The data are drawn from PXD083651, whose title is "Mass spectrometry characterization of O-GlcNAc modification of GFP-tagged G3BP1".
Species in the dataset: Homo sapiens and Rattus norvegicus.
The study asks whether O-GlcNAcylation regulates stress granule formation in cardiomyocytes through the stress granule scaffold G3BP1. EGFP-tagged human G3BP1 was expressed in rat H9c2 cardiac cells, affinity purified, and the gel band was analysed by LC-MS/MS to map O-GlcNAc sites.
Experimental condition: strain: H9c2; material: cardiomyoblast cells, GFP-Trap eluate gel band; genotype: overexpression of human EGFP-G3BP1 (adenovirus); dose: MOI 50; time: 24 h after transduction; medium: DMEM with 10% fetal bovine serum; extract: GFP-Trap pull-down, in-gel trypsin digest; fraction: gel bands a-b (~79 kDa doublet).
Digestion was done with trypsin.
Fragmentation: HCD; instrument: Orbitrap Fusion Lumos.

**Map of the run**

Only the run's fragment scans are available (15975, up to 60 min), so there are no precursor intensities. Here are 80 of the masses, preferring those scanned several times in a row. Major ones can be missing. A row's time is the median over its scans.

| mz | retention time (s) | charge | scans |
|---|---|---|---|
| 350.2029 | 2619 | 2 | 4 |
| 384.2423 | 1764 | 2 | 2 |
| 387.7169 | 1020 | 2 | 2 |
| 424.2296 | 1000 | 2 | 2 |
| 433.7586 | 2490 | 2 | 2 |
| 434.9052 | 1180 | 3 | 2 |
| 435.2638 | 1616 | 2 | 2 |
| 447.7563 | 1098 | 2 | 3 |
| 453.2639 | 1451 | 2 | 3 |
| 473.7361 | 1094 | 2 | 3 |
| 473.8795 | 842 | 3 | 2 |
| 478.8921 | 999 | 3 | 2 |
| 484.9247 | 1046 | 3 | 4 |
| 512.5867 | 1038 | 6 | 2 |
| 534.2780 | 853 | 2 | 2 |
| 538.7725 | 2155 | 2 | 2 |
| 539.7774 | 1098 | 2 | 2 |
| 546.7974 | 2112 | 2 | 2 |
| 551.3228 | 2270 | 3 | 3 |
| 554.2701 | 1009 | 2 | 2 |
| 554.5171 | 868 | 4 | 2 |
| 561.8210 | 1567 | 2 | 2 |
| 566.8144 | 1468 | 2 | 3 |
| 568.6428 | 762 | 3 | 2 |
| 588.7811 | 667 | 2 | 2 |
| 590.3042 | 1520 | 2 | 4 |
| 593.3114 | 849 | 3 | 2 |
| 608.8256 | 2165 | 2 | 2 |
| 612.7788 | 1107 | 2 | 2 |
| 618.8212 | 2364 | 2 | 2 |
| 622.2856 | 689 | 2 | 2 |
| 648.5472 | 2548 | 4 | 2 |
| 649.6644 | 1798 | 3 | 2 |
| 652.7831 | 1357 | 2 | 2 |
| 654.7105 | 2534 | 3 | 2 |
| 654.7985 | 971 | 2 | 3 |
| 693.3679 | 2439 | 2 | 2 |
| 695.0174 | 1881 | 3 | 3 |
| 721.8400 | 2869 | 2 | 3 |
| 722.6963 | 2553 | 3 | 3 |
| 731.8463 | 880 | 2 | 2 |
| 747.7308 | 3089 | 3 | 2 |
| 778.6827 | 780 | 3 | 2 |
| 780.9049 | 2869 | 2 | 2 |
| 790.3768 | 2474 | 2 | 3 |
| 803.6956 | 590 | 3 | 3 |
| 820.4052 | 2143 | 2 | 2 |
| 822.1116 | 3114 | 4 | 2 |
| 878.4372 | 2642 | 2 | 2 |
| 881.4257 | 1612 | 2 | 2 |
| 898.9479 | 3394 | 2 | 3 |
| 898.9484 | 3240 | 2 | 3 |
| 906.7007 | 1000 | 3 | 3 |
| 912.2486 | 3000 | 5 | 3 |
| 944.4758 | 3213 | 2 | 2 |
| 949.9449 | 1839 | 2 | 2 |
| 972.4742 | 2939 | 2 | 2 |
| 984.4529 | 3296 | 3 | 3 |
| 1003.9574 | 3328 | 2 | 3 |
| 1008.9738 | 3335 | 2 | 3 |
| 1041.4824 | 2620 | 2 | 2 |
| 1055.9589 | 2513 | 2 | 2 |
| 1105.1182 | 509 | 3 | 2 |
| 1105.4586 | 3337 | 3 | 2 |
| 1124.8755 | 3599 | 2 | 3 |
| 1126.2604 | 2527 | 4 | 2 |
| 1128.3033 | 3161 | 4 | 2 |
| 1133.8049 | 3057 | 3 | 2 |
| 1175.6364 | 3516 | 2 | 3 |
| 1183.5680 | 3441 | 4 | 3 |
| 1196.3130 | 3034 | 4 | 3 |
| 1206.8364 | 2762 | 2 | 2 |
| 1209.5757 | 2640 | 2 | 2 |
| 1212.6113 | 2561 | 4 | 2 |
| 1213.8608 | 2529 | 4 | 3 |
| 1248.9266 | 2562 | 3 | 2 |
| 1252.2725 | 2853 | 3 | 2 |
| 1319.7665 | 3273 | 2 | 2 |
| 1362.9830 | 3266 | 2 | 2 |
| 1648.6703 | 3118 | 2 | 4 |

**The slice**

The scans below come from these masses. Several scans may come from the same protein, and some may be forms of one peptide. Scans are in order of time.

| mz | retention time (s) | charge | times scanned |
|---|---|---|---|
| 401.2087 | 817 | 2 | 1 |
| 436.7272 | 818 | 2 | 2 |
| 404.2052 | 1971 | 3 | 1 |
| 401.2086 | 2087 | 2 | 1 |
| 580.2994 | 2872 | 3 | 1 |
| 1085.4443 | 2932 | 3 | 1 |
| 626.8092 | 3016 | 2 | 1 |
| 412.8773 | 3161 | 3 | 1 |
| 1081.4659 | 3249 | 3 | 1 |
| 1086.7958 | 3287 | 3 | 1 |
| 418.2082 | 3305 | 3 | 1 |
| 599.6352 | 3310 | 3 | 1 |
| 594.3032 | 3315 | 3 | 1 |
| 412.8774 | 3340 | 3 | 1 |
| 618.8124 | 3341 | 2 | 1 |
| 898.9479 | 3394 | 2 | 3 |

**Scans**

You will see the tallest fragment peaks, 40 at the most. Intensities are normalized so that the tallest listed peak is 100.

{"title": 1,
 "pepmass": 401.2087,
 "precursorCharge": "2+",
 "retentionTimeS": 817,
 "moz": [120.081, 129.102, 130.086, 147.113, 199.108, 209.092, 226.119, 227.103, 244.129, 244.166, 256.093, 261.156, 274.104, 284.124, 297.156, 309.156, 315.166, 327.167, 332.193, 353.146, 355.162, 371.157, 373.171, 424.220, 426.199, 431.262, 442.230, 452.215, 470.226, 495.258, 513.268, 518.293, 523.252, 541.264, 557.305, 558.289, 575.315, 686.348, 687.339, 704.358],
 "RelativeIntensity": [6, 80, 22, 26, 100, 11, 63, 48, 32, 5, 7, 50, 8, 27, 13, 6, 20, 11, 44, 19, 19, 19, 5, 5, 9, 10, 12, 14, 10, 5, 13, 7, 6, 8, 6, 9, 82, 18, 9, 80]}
Matched peaks: 129.102 (y1-H2O), 130.086 (y1-NH3), 147.113 (y1), 199.108 (a2), 209.092 (b2-H2O), 227.103 (b2), 244.129 (y2-NH3), 256.093 (internal EGS-H2O), 261.156 (y2), 274.104 (internal EGS), 284.124 (b3), 315.166 (y3-NH3), 332.193 (y3), 353.146 (b4-H2O), 371.157 (b4), 373.171 (internal EGSV), 431.262 (y4), 442.230 (a5), 452.215 (b5-H2O), 470.226 (b5), 513.268 (a6), 518.293 (y5), 523.252 (b6-H2O), 541.264 (b6), 557.305 (y6-H2O), 558.289 (y6-NH3), 575.315 (y6), 686.348 (y7-H2O), 704.358 (y7)
First choice: PEGSVANK
Confidence in the match: very strong
From: Ras GTPase-activating protein-binding protein 1 (G3BP1, Q13283, Homo sapiens)

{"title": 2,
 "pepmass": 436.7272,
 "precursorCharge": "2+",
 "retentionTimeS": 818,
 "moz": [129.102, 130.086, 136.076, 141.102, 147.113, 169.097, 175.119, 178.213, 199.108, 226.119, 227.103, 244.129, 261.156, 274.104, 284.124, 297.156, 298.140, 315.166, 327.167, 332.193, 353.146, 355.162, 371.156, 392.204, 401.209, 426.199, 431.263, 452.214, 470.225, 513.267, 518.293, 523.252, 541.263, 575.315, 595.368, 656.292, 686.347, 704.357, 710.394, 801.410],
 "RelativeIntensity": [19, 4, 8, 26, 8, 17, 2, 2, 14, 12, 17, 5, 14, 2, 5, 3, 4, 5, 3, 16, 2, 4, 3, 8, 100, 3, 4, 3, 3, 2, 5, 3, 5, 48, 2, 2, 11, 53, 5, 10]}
Relative to scan 1, this peptide measures about 71.04 Da heavier. Shared peaks include that scan's y1, y2, y3, y4, y5, y6 and y7. Moved by the same mass: scan 1's b2 to 298.140 (b3 here), b3 to 355.162 (b4 here), b5 to 541.263 (b6 here).
Matched peaks: 129.102 (y1-H2O), 130.086 (y1-NH3), 141.102 (a2), 147.113 (y1), 169.097 (b2), 199.108 (internal PE-CO), 227.103 (internal PE), 244.129 (y2-NH3), 261.156 (y2), 274.104 (internal EGS), 284.124 (internal PEG), 298.140 (b3), 315.166 (y3-NH3), 327.167 (a4), 332.193 (y3), 355.162 (b4), 371.156 (internal PEGS), 392.204 (y8-H2O(2+)), 401.209 (y8(2+)), 431.263 (y4), 470.225 (internal PEGSV), 513.267 (a6), 518.293 (y5), 523.252 (b6-H2O), 541.263 (b6), 575.315 (y6), 686.347 (y7-H2O), 704.357 (y7), 801.410 (y8)
First choice: APEGSVANK
Confidence in the match: very strong
From: Ras GTPase-activating protein-binding protein 1 (G3BP1, Q13283, Homo sapiens)

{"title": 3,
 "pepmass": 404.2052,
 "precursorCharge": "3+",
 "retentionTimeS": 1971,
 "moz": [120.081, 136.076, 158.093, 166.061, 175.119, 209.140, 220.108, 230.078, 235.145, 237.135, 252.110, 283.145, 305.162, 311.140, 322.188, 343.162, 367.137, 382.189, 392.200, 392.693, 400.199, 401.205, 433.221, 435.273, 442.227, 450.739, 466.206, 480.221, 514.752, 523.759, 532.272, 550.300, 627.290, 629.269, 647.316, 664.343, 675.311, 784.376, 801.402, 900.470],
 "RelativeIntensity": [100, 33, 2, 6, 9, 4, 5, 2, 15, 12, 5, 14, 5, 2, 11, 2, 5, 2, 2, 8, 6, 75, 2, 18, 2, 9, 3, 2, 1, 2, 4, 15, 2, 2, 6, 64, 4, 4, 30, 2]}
Matched peaks: 120.081 (imm(F)), 136.076 (imm(Y)), 158.093 (y1-NH3), 175.119 (y1), 209.140 (internal VH-CO), 230.078 (internal ND), 237.135 (internal VH), 252.110 (internal HN), 283.145 (a2), 305.162 (y2-NH3), 311.140 (b2), 322.188 (y2), 343.162 (internal NDI), 367.137 (internal HND), 392.200 (b3-H2O), 392.693 (y6-NH3(2+)), 400.199 (internal YVH), 401.205 (y6(2+)), 435.273 (y3), 442.227 (y7-NH3(2+)), 450.739 (y7(2+)), 466.206 (internal VHND), 480.221 (internal HNDI), 523.759 (y8-NH3(2+)), 532.272 (y8(2+)), 550.300 (y4), 647.316 (y5-NH3), 664.343 (y5), 784.376 (y6-NH3), 801.402 (y6), 900.470 (y7)
First choice: FYVHNDIFR
Confidence in the match: very strong
From: Ras GTPase-activating protein-binding protein 1 (G3BP1, Q13283, Homo sapiens)

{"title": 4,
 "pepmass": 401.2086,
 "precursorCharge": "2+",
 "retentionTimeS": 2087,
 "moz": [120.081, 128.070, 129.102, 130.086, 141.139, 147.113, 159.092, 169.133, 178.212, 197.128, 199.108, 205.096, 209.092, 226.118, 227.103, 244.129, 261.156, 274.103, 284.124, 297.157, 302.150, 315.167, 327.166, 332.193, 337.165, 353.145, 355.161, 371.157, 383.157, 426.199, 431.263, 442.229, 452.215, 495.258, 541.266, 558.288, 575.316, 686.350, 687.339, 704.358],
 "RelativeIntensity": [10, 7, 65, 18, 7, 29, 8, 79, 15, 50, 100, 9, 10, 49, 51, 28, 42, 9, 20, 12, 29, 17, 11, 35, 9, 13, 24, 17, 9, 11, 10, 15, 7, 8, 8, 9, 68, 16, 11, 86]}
The same precursor as scan 1, but 21 min later. The peaks in common include scan 1's b4, b6, y1, y2, y3, y4, y6 and y7.
Matched peaks: 129.102 (y1-H2O), 130.086 (y1-NH3), 147.113 (y1), 199.108 (a2), 209.092 (b2-H2O), 227.103 (b2), 244.129 (y2-NH3), 261.156 (y2), 274.103 (internal EGS), 284.124 (b3), 315.167 (y3-NH3), 332.193 (y3), 353.145 (b4-H2O), 371.157 (b4), 431.263 (y4), 452.215 (b5-H2O), 541.266 (b6), 558.288 (y6-NH3), 575.316 (y6), 686.350 (y7-H2O), 704.358 (y7)
First choice: PEGSVANK
Confidence in the match: very strong
From: Ras GTPase-activating protein-binding protein 1 (G3BP1, Q13283, Homo sapiens)

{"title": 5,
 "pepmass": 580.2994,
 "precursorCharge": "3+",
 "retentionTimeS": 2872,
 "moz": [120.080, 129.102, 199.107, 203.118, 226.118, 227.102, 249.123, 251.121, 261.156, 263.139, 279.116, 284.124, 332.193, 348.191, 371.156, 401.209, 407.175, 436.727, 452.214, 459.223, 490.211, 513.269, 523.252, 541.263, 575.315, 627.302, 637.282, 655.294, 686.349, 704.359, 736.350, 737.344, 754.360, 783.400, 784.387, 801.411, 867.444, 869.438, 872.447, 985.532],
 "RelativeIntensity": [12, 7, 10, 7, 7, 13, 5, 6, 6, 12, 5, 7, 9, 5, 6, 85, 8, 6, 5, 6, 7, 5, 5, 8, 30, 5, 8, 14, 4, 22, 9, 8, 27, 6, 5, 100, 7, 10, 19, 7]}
Against scan 2, this peptide measures about 866.44 Da heavier. Recurring here: scan 2's y2, y3, y6, y7, y8 and y8(2+).
Matched peaks: 120.080 (imm(F)), 129.102 (y1-H2O), 199.107 (internal PE-CO), 227.102 (internal PE), 249.123 (internal TF), 251.121 (a2), 261.156 (y2), 279.116 (b2), 284.124 (internal PEG), 332.193 (y3), 348.191 (internal TFV), 371.156 (internal PEGS), 401.209 (y8(2+)), 407.175 (b3), 436.727 (y9(2+)), 490.211 (b4-H2O), 541.263 (internal PEGSVA), 575.315 (y6), 637.282 (b5-H2O), 655.294 (b5), 686.349 (y7-H2O), 704.359 (y7), 736.350 (b6-H2O), 754.360 (b6), 783.400 (y8-H2O), 784.387 (y8-NH3), 801.411 (y8), 867.444 (b7), 872.447 (y9), 985.532 (y10)
First choice: FMQTFVLAPEGSVANK
Confidence in the match: very strong
From: Ras GTPase-activating protein-binding protein 1 (G3BP1, Q13283, Homo sapiens)

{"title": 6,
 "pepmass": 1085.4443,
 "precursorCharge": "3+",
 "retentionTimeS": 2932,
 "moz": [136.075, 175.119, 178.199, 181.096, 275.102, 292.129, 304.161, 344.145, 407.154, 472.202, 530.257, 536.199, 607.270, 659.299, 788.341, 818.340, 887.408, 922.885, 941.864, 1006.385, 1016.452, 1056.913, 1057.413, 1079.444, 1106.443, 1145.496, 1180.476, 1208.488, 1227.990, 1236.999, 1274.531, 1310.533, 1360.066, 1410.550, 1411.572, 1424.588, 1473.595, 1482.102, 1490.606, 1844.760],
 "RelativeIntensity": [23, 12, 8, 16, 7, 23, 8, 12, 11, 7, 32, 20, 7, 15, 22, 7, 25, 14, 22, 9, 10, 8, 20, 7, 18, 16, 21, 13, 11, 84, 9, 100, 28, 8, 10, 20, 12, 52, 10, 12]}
Matched peaks: 136.075 (imm(Y)), 175.119 (y1), 275.102 (b2-NH3), 292.129 (b2), 304.161 (y2), 344.145 (internal DEV), 407.154 (b3), 472.202 (internal QDEV), 530.257 (y4), 536.199 (b4), 659.299 (y5), 788.341 (y6), 887.408 (y7), 922.885 (y15(2+)), 1006.385 (y16(2+)), 1016.452 (y8), 1056.913 (y17(2+)), 1057.413 (y17(2+) iso1), 1079.444 (prec-H2O(3+)), 1106.443 (y18(2+)), 1145.496 (y9), 1208.488 (y20(2+)), 1227.990 (y21-H2O(2+)), 1236.999 (y21(2+)), 1274.531 (y10), 1310.533 (y22(2+)), 1360.066 (y23(2+)), 1410.550 (b12), 1424.588 (y24(2+)), 1473.595 (y12-NH3), 1482.102 (y25(2+)), 1490.606 (y12), 1844.760 (y15)
First choice: YQDEVFGGFVTEPQEESEEEVEEPEER + a calcium ion in place of two protons (+37.947 Da) (site open)
Confidence in the match: strong
From: Ras GTPase-activating protein-binding protein 1 (G3BP1, Q13283, Homo sapiens)

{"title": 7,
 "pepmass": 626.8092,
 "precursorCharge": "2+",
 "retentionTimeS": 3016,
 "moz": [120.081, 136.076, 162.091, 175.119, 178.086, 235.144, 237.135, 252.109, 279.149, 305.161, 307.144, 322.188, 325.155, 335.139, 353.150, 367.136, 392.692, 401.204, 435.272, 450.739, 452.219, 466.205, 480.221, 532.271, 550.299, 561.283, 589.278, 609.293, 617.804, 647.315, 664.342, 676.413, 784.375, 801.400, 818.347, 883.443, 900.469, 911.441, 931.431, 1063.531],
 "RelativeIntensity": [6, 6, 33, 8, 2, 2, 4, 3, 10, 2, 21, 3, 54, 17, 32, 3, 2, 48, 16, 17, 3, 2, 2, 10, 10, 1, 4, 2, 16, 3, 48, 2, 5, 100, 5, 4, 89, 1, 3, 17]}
Compared with scan 3, this peptide measures about 42.01 Da heavier. The peaks in common include that scan's y3, y4, y5, y6, y6(2+), y7, y7(2+) and y8(2+). Moved by the same mass: that scan's b2 to 353.150.
Matched peaks: 120.081 (imm(F)), 136.076 (imm(Y)), 162.091 (a1), 175.119 (y1), 237.135 (internal VH), 252.109 (internal HN), 305.161 (y2-NH3), 322.188 (y2), 325.155 (a2), 335.139 (b2-H2O), 353.150 (b2), 367.136 (internal HND), 392.692 (y6-NH3(2+)), 401.204 (y6(2+)), 435.272 (y3), 450.739 (y7(2+)), 452.219 (b3), 466.205 (internal VHND), 480.221 (internal HNDI), 532.271 (y8(2+)), 550.299 (y4), 561.283 (a4), 589.278 (b4), 617.804 (prec-H2O(2+)), 647.315 (y5-NH3), 664.342 (y5), 784.375 (y6-NH3), 801.400 (y6), 818.347 (b6), 883.443 (y7-NH3), 900.469 (y7), 931.431 (b7), 1063.531 (y8)
First choice: (+42.01)-FYVHNDIFR
Confidence in the match: strong
From: Ras GTPase-activating protein-binding protein 1 (G3BP1, Q13283, Homo sapiens)

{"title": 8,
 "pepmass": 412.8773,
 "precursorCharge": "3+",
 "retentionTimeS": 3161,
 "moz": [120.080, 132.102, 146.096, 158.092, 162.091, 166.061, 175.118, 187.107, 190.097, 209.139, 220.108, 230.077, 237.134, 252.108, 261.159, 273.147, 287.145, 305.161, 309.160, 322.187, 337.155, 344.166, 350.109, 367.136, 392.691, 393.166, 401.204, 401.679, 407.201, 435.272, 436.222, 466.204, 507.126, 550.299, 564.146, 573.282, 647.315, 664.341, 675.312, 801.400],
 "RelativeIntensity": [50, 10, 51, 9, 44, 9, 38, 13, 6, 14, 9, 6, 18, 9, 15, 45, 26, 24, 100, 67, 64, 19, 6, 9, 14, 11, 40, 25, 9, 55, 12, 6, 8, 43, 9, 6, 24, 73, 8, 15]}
Against scan 3, the neutral mass is about 26.02 Da heavier. The peaks in common include that scan's y1, y2, y3, y4, y5, y6 and y6(2+). Shifted by that mass: scan 3's b2 to 337.155.
Matched peaks: 120.080 (imm(F)), 146.096 (a1), 158.092 (y1-NH3), 175.118 (y1), 209.139 (internal VH-CO), 230.077 (internal ND), 237.134 (internal VH), 252.108 (internal HN), 261.159 (internal IF), 287.145 (b4(2+)), 305.161 (y2-NH3), 309.160 (a2), 322.187 (y2), 337.155 (b2), 344.166 (b5(2+)), 367.136 (internal HND), 392.691 (y6-NH3(2+)), 393.166 (b6-NH3(2+)), 401.204 (y6(2+)), 401.679 (b6(2+)), 407.201 (prec-NH3(3+)), 435.272 (y3), 436.222 (b3), 466.204 (internal VHND), 550.299 (y4), 573.282 (b4), 647.315 (y5-NH3), 664.341 (y5), 801.400 (y6)
First choice: (+26.02)-FYVHNDIFR
Confidence in the match: strong
From: Ras GTPase-activating protein-binding protein 1 (G3BP1, Q13283, Homo sapiens)

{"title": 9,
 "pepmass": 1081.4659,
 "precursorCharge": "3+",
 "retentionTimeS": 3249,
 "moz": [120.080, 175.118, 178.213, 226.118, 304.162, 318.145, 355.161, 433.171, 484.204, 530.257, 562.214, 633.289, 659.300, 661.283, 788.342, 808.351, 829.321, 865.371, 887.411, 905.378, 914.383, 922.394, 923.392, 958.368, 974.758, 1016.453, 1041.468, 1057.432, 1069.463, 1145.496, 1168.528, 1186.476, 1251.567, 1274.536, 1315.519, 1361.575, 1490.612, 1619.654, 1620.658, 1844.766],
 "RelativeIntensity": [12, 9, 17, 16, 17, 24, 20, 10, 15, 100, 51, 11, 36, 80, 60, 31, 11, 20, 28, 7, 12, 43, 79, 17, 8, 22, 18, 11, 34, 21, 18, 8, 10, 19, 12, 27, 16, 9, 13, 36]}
Relative to scan 6, this peptide measures about 11.94 Da lighter. Shared peaks include that scan's y5, y6, y7, y8, y9, y10, y12 and y15.
Matched peaks: 120.080 (imm(F)), 175.118 (y1), 226.118 (internal PQ), 304.162 (y2), 318.145 (b2), 355.161 (internal EPQ), 433.171 (b3), 484.204 (internal EPQE), 530.257 (y4), 562.214 (b4), 633.289 (a5), 659.300 (y5), 661.283 (b5), 788.342 (y6), 808.351 (b6), 865.371 (b7), 887.411 (y7), 922.394 (b8), 1016.453 (y8), 1041.468 (a9), 1069.463 (b9), 1145.496 (y9), 1168.528 (b10), 1251.567 (b11-H2O), 1274.536 (y10), 1361.575 (y11), 1490.612 (y12), 1619.654 (y13), 1620.658 (y13 iso1), 1844.766 (y15)
First choice: (+26.02)-YQDEVFGGFVTEPQEESEEEVEEPEER
Confidence in the match: strong
From: Ras GTPase-activating protein-binding protein 1 (G3BP1, Q13283, Homo sapiens)

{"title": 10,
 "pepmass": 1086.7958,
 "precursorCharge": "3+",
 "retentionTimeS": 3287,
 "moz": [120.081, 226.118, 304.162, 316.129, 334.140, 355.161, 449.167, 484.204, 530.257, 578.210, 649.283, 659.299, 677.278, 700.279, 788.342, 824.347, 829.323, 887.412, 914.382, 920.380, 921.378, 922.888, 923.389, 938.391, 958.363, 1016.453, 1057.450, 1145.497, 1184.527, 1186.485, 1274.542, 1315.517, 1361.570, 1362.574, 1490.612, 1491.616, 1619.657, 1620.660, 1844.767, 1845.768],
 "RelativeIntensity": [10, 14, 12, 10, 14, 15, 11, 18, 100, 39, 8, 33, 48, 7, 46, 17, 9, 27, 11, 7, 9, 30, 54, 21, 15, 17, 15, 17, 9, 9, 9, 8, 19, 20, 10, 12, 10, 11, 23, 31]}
Compared with scan 6, this peptide measures about 4.05 Da heavier. Shared peaks include that scan's y6, y7, y8, y9, y10, y12, y15 and y15(2+).
Matched peaks: 120.081 (imm(F)), 226.118 (internal PQ), 304.162 (y2), 316.129 (b2-H2O), 334.140 (b2), 355.161 (internal EPQ), 449.167 (b3), 484.204 (internal EPQE), 530.257 (y4), 578.210 (b4), 649.283 (a5), 659.299 (y5), 677.278 (b5), 700.279 (internal PQEESE), 788.342 (y6), 824.347 (b6), 887.412 (y7), 914.382 (y15-NH3(2+)), 920.380 (b8-H2O), 922.888 (y15(2+)), 923.389 (y15(2+) iso1), 938.391 (b8), 1016.453 (y8), 1145.497 (y9), 1184.527 (b10), 1274.542 (y10), 1361.570 (y11), 1362.574 (y11 iso1), 1490.612 (y12), 1491.616 (y12 iso1), 1619.657 (y13), 1620.660 (y13 iso1), 1844.767 (y15), 1845.768 (y15 iso1)
First choice: (+42.01)-YQDEVFGGFVTEPQEESEEEVEEPEER
Confidence in the match: strong
From: Ras GTPase-activating protein-binding protein 1 (G3BP1, Q13283, Homo sapiens)

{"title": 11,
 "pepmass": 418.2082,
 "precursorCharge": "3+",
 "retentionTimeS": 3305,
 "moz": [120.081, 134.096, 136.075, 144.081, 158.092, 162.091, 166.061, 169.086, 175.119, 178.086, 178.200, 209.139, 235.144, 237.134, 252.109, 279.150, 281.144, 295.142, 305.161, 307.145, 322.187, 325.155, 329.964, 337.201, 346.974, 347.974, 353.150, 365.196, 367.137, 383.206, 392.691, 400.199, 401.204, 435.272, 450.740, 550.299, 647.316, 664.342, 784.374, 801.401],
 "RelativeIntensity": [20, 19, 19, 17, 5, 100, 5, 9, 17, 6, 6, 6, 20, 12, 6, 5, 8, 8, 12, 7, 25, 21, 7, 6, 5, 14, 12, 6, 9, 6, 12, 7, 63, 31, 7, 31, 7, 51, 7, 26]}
The same neutral mass as scan 7, in a different charge state, but 5 min later. Recurring here: that scan's y1, y2, y3, y4, y5, y6, y6(2+) and y7(2+).
Matched peaks: 120.081 (imm(F)), 136.075 (imm(Y)), 158.092 (y1-NH3), 162.091 (a1), 175.119 (y1), 209.139 (internal VH-CO), 237.134 (internal VH), 252.109 (internal HN), 295.142 (b4(2+)), 305.161 (y2-NH3), 322.187 (y2), 325.155 (a2), 353.150 (b2), 367.137 (internal HND), 392.691 (y6-NH3(2+)), 400.199 (internal YVH), 401.204 (y6(2+)), 435.272 (y3), 450.740 (y7(2+)), 550.299 (y4), 647.316 (y5-NH3), 664.342 (y5), 784.374 (y6-NH3), 801.401 (y6)
First choice: (+42.01)-FYVHNDIFR
Confidence in the match: strong
From: Ras GTPase-activating protein-binding protein 1 (G3BP1, Q13283, Homo sapiens)

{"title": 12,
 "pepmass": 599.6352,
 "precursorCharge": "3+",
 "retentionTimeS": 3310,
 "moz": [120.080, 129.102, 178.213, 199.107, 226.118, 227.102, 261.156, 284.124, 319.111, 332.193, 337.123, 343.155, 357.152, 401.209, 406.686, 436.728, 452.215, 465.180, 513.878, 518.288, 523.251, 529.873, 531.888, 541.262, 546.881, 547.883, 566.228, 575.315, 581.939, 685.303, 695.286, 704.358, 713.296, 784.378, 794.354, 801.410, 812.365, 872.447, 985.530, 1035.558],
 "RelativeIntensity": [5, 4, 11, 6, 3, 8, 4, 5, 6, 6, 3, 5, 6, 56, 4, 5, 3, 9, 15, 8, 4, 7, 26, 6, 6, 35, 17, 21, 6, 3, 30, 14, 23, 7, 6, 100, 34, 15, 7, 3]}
Relative to scan 5, this peptide measures about 58.01 Da heavier. Shared peaks include that scan's y3, y6, y7, y8, y8(2+), y9, y9(2+) and y10. Moved by the same mass: scan 5's b2 to 337.123, b3 to 465.180, b5 to 713.296, b6 to 812.365.
Matched peaks: 120.080 (imm(F)), 129.102 (y1-H2O), 199.107 (internal PE-CO), 227.102 (internal PE), 261.156 (y2), 284.124 (internal PEG), 319.111 (b2-H2O), 332.193 (y3), 337.123 (b2), 401.209 (y8(2+)), 436.728 (y9(2+)), 465.180 (b3), 541.262 (internal PEGSVA), 566.228 (b4), 575.315 (y6), 685.303 (a5), 695.286 (b5-H2O), 704.358 (y7), 713.296 (b5), 784.378 (y8-NH3), 794.354 (b6-H2O), 801.410 (y8), 812.365 (b6), 872.447 (y9), 985.530 (y10)
First choice: (+42.01)-FM(+15.99)QTFVLAPEGSVANK
Confidence in the match: strong
From: Ras GTPase-activating protein-binding protein 1 (G3BP1, Q13283, Homo sapiens)

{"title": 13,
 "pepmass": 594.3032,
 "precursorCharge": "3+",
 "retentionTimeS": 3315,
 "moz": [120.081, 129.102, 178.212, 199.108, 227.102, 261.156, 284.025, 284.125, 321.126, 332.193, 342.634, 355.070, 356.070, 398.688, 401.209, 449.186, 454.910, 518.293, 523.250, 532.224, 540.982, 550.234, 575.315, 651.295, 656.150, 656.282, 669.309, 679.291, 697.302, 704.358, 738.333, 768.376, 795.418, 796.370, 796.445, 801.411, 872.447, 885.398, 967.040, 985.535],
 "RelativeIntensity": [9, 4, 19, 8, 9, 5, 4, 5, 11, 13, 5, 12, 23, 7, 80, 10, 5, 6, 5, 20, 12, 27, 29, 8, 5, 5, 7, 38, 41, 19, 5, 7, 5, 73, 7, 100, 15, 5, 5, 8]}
Against scan 12, the neutral mass is about 16.00 Da lighter. Shared peaks include that scan's y2, y3, y6, y7, y8, y8(2+), y9 and y10. Moved by the same mass: scan 12's b2 to 321.126, b3 to 449.186, b4 to 550.234, b5 to 697.302, b6 to 796.370.
Matched peaks: 120.081 (imm(F)), 129.102 (y1-H2O), 199.108 (internal PE-CO), 227.102 (internal PE), 261.156 (y2), 284.125 (internal PEG), 321.126 (b2), 332.193 (y3), 401.209 (y8(2+)), 449.186 (b3), 518.293 (y5), 532.224 (b4-H2O), 550.234 (b4), 575.315 (y6), 669.309 (a5), 679.291 (b5-H2O), 697.302 (b5), 704.358 (y7), 768.376 (a6), 796.370 (b6), 801.411 (y8), 872.447 (y9), 985.535 (y10)
First choice: (+42.01)-FMQTFVLAPEGSVANK
Confidence in the match: strong
From: Ras GTPase-activating protein-binding protein 1 (G3BP1, Q13283, Homo sapiens)

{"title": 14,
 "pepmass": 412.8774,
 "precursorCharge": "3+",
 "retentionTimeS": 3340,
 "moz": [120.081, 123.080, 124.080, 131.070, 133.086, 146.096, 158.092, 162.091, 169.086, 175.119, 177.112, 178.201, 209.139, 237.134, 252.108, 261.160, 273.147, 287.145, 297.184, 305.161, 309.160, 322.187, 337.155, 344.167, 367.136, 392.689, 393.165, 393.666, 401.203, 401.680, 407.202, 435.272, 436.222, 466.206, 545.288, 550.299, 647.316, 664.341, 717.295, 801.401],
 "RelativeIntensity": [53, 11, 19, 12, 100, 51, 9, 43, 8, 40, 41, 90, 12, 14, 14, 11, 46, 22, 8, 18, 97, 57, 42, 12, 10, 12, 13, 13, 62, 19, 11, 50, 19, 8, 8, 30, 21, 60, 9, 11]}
The same precursor as scan 8, but 3 min later. Recurring here: that scan's b6(2+), y1, y2, y3, y4, y5, y6 and y6(2+).
Matched peaks: 120.081 (imm(F)), 146.096 (a1), 158.092 (y1-NH3), 175.119 (y1), 209.139 (internal VH-CO), 237.134 (internal VH), 252.108 (internal HN), 261.160 (internal IF), 287.145 (b4(2+)), 305.161 (y2-NH3), 309.160 (a2), 322.187 (y2), 337.155 (b2), 344.167 (b5(2+)), 367.136 (internal HND), 392.689 (y6-NH3(2+)), 393.165 (b6-NH3(2+)), 401.203 (y6(2+)), 401.680 (b6(2+)), 407.202 (prec-NH3(3+)), 435.272 (y3), 436.222 (b3), 466.206 (internal VHND), 550.299 (y4), 647.316 (y5-NH3), 664.341 (y5), 801.401 (y6)
First choice: (+26.02)-FYVHNDIFR
Confidence in the match: strong
From: Ras GTPase-activating protein-binding protein 1 (G3BP1, Q13283, Homo sapiens)

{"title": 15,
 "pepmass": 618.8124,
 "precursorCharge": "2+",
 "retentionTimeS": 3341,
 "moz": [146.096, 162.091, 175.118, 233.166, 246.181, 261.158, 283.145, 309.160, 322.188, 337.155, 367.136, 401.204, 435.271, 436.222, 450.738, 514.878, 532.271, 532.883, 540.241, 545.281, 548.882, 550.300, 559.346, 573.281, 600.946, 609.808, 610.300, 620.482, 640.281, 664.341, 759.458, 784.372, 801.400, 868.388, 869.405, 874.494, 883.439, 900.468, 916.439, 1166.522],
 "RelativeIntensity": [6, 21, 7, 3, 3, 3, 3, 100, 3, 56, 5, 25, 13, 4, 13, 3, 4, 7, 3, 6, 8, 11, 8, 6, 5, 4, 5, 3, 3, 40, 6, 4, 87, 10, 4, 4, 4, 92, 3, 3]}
The same neutral mass as scan 14, at another charge and at about the same time. Shared peaks include scan 14's b3, y1, y2, y3, y4, y5, y6 and y6(2+).
Matched peaks: 146.096 (a1), 175.118 (y1), 233.166 (internal IF-CO), 261.158 (internal IF), 309.160 (a2), 322.188 (y2), 337.155 (b2), 367.136 (internal HND), 401.204 (y6(2+)), 435.271 (y3), 436.222 (b3), 450.738 (y7(2+)), 532.271 (y8(2+)), 550.300 (y4), 573.281 (b4), 609.808 (prec-H2O(2+)), 610.300 (prec-NH3(2+)), 664.341 (y5), 784.372 (y6-NH3), 801.400 (y6), 883.439 (y7-NH3), 900.468 (y7)
First choice: (+26.02)-FYVHNDIFR
Confidence in the match: strong
From: Ras GTPase-activating protein-binding protein 1 (G3BP1, Q13283, Homo sapiens)

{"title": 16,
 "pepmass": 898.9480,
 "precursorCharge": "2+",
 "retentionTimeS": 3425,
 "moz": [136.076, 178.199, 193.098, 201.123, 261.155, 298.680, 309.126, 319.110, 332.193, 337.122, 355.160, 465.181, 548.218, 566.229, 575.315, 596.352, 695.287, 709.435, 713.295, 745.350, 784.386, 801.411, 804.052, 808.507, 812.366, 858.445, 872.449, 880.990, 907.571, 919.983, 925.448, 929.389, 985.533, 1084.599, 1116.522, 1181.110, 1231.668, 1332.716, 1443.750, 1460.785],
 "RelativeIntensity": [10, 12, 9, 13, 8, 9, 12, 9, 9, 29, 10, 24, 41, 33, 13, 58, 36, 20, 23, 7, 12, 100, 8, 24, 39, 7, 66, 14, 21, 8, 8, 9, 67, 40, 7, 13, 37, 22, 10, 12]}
The same neutral mass as scan 12, at another charge, but 2 min later. Shared peaks include scan 12's b5, b6, y2, y3, y6, y8, y9 and y10.
Matched peaks: 261.155 (y2), 309.126 (a2), 319.110 (b2-H2O), 332.193 (y3), 337.122 (b2), 355.160 (internal APEG), 465.181 (b3), 548.218 (b4-H2O), 566.229 (b4), 575.315 (y6), 695.287 (b5-H2O), 713.295 (b5), 784.386 (y8-NH3), 801.411 (y8), 812.366 (b6), 872.449 (y9), 925.448 (b7), 985.533 (y10), 1084.599 (y11), 1231.668 (y12), 1332.716 (y13), 1443.750 (y14-NH3), 1460.785 (y14)
First choice: (+42.01)-FM(+15.99)QTFVLAPEGSVANK
Confidence in the match: strong
From: Ras GTPase-activating protein-binding protein 1 (G3BP1, Q13283, Homo sapiens)

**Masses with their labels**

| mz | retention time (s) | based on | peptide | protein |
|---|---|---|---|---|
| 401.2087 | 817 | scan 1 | PEGSVANK | G3BP1 |
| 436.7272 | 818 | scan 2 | APEGSVANK | G3BP1 |
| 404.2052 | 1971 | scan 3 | FYVHNDIFR | G3BP1 |
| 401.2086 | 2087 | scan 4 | PEGSVANK | G3BP1 |
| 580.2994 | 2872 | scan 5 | FMQTFVLAPEGSVANK | G3BP1 |
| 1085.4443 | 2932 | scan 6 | YQDEVFGGFVTEPQEESEEEVEEPEER with a calcium ion in place of two protons (+37.947 Da) (unlocalised) | G3BP1 |
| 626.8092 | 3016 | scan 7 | (+42.01)-FYVHNDIFR | G3BP1 |
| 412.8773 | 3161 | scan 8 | (+26.02)-FYVHNDIFR | G3BP1 |
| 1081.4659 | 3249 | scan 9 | (+26.02)-YQDEVFGGFVTEPQEESEEEVEEPEER | G3BP1 |
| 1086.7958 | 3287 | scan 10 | (+42.01)-YQDEVFGGFVTEPQEESEEEVEEPEER | G3BP1 |
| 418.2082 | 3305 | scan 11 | (+42.01)-FYVHNDIFR | G3BP1 |
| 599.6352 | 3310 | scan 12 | (+42.01)-FM(+15.99)QTFVLAPEGSVANK | G3BP1 |
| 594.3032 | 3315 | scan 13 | (+42.01)-FMQTFVLAPEGSVANK | G3BP1 |
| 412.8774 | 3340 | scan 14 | (+26.02)-FYVHNDIFR | G3BP1 |
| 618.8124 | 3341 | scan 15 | (+26.02)-FYVHNDIFR | G3BP1 |
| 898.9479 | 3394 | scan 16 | (+42.01)-FM(+15.99)QTFVLAPEGSVANK | G3BP1 |

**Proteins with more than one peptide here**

- Scans 1, 2, 3, 4, 5, 6, 7, 8, 9, 10, 11, 12, 13, 14, 15 and 16: 5 peptides of Ras GTPase-activating protein-binding protein 1 (G3BP1, Q13283, Homo sapiens). These scans cover residues 108-159 of its 466 residues.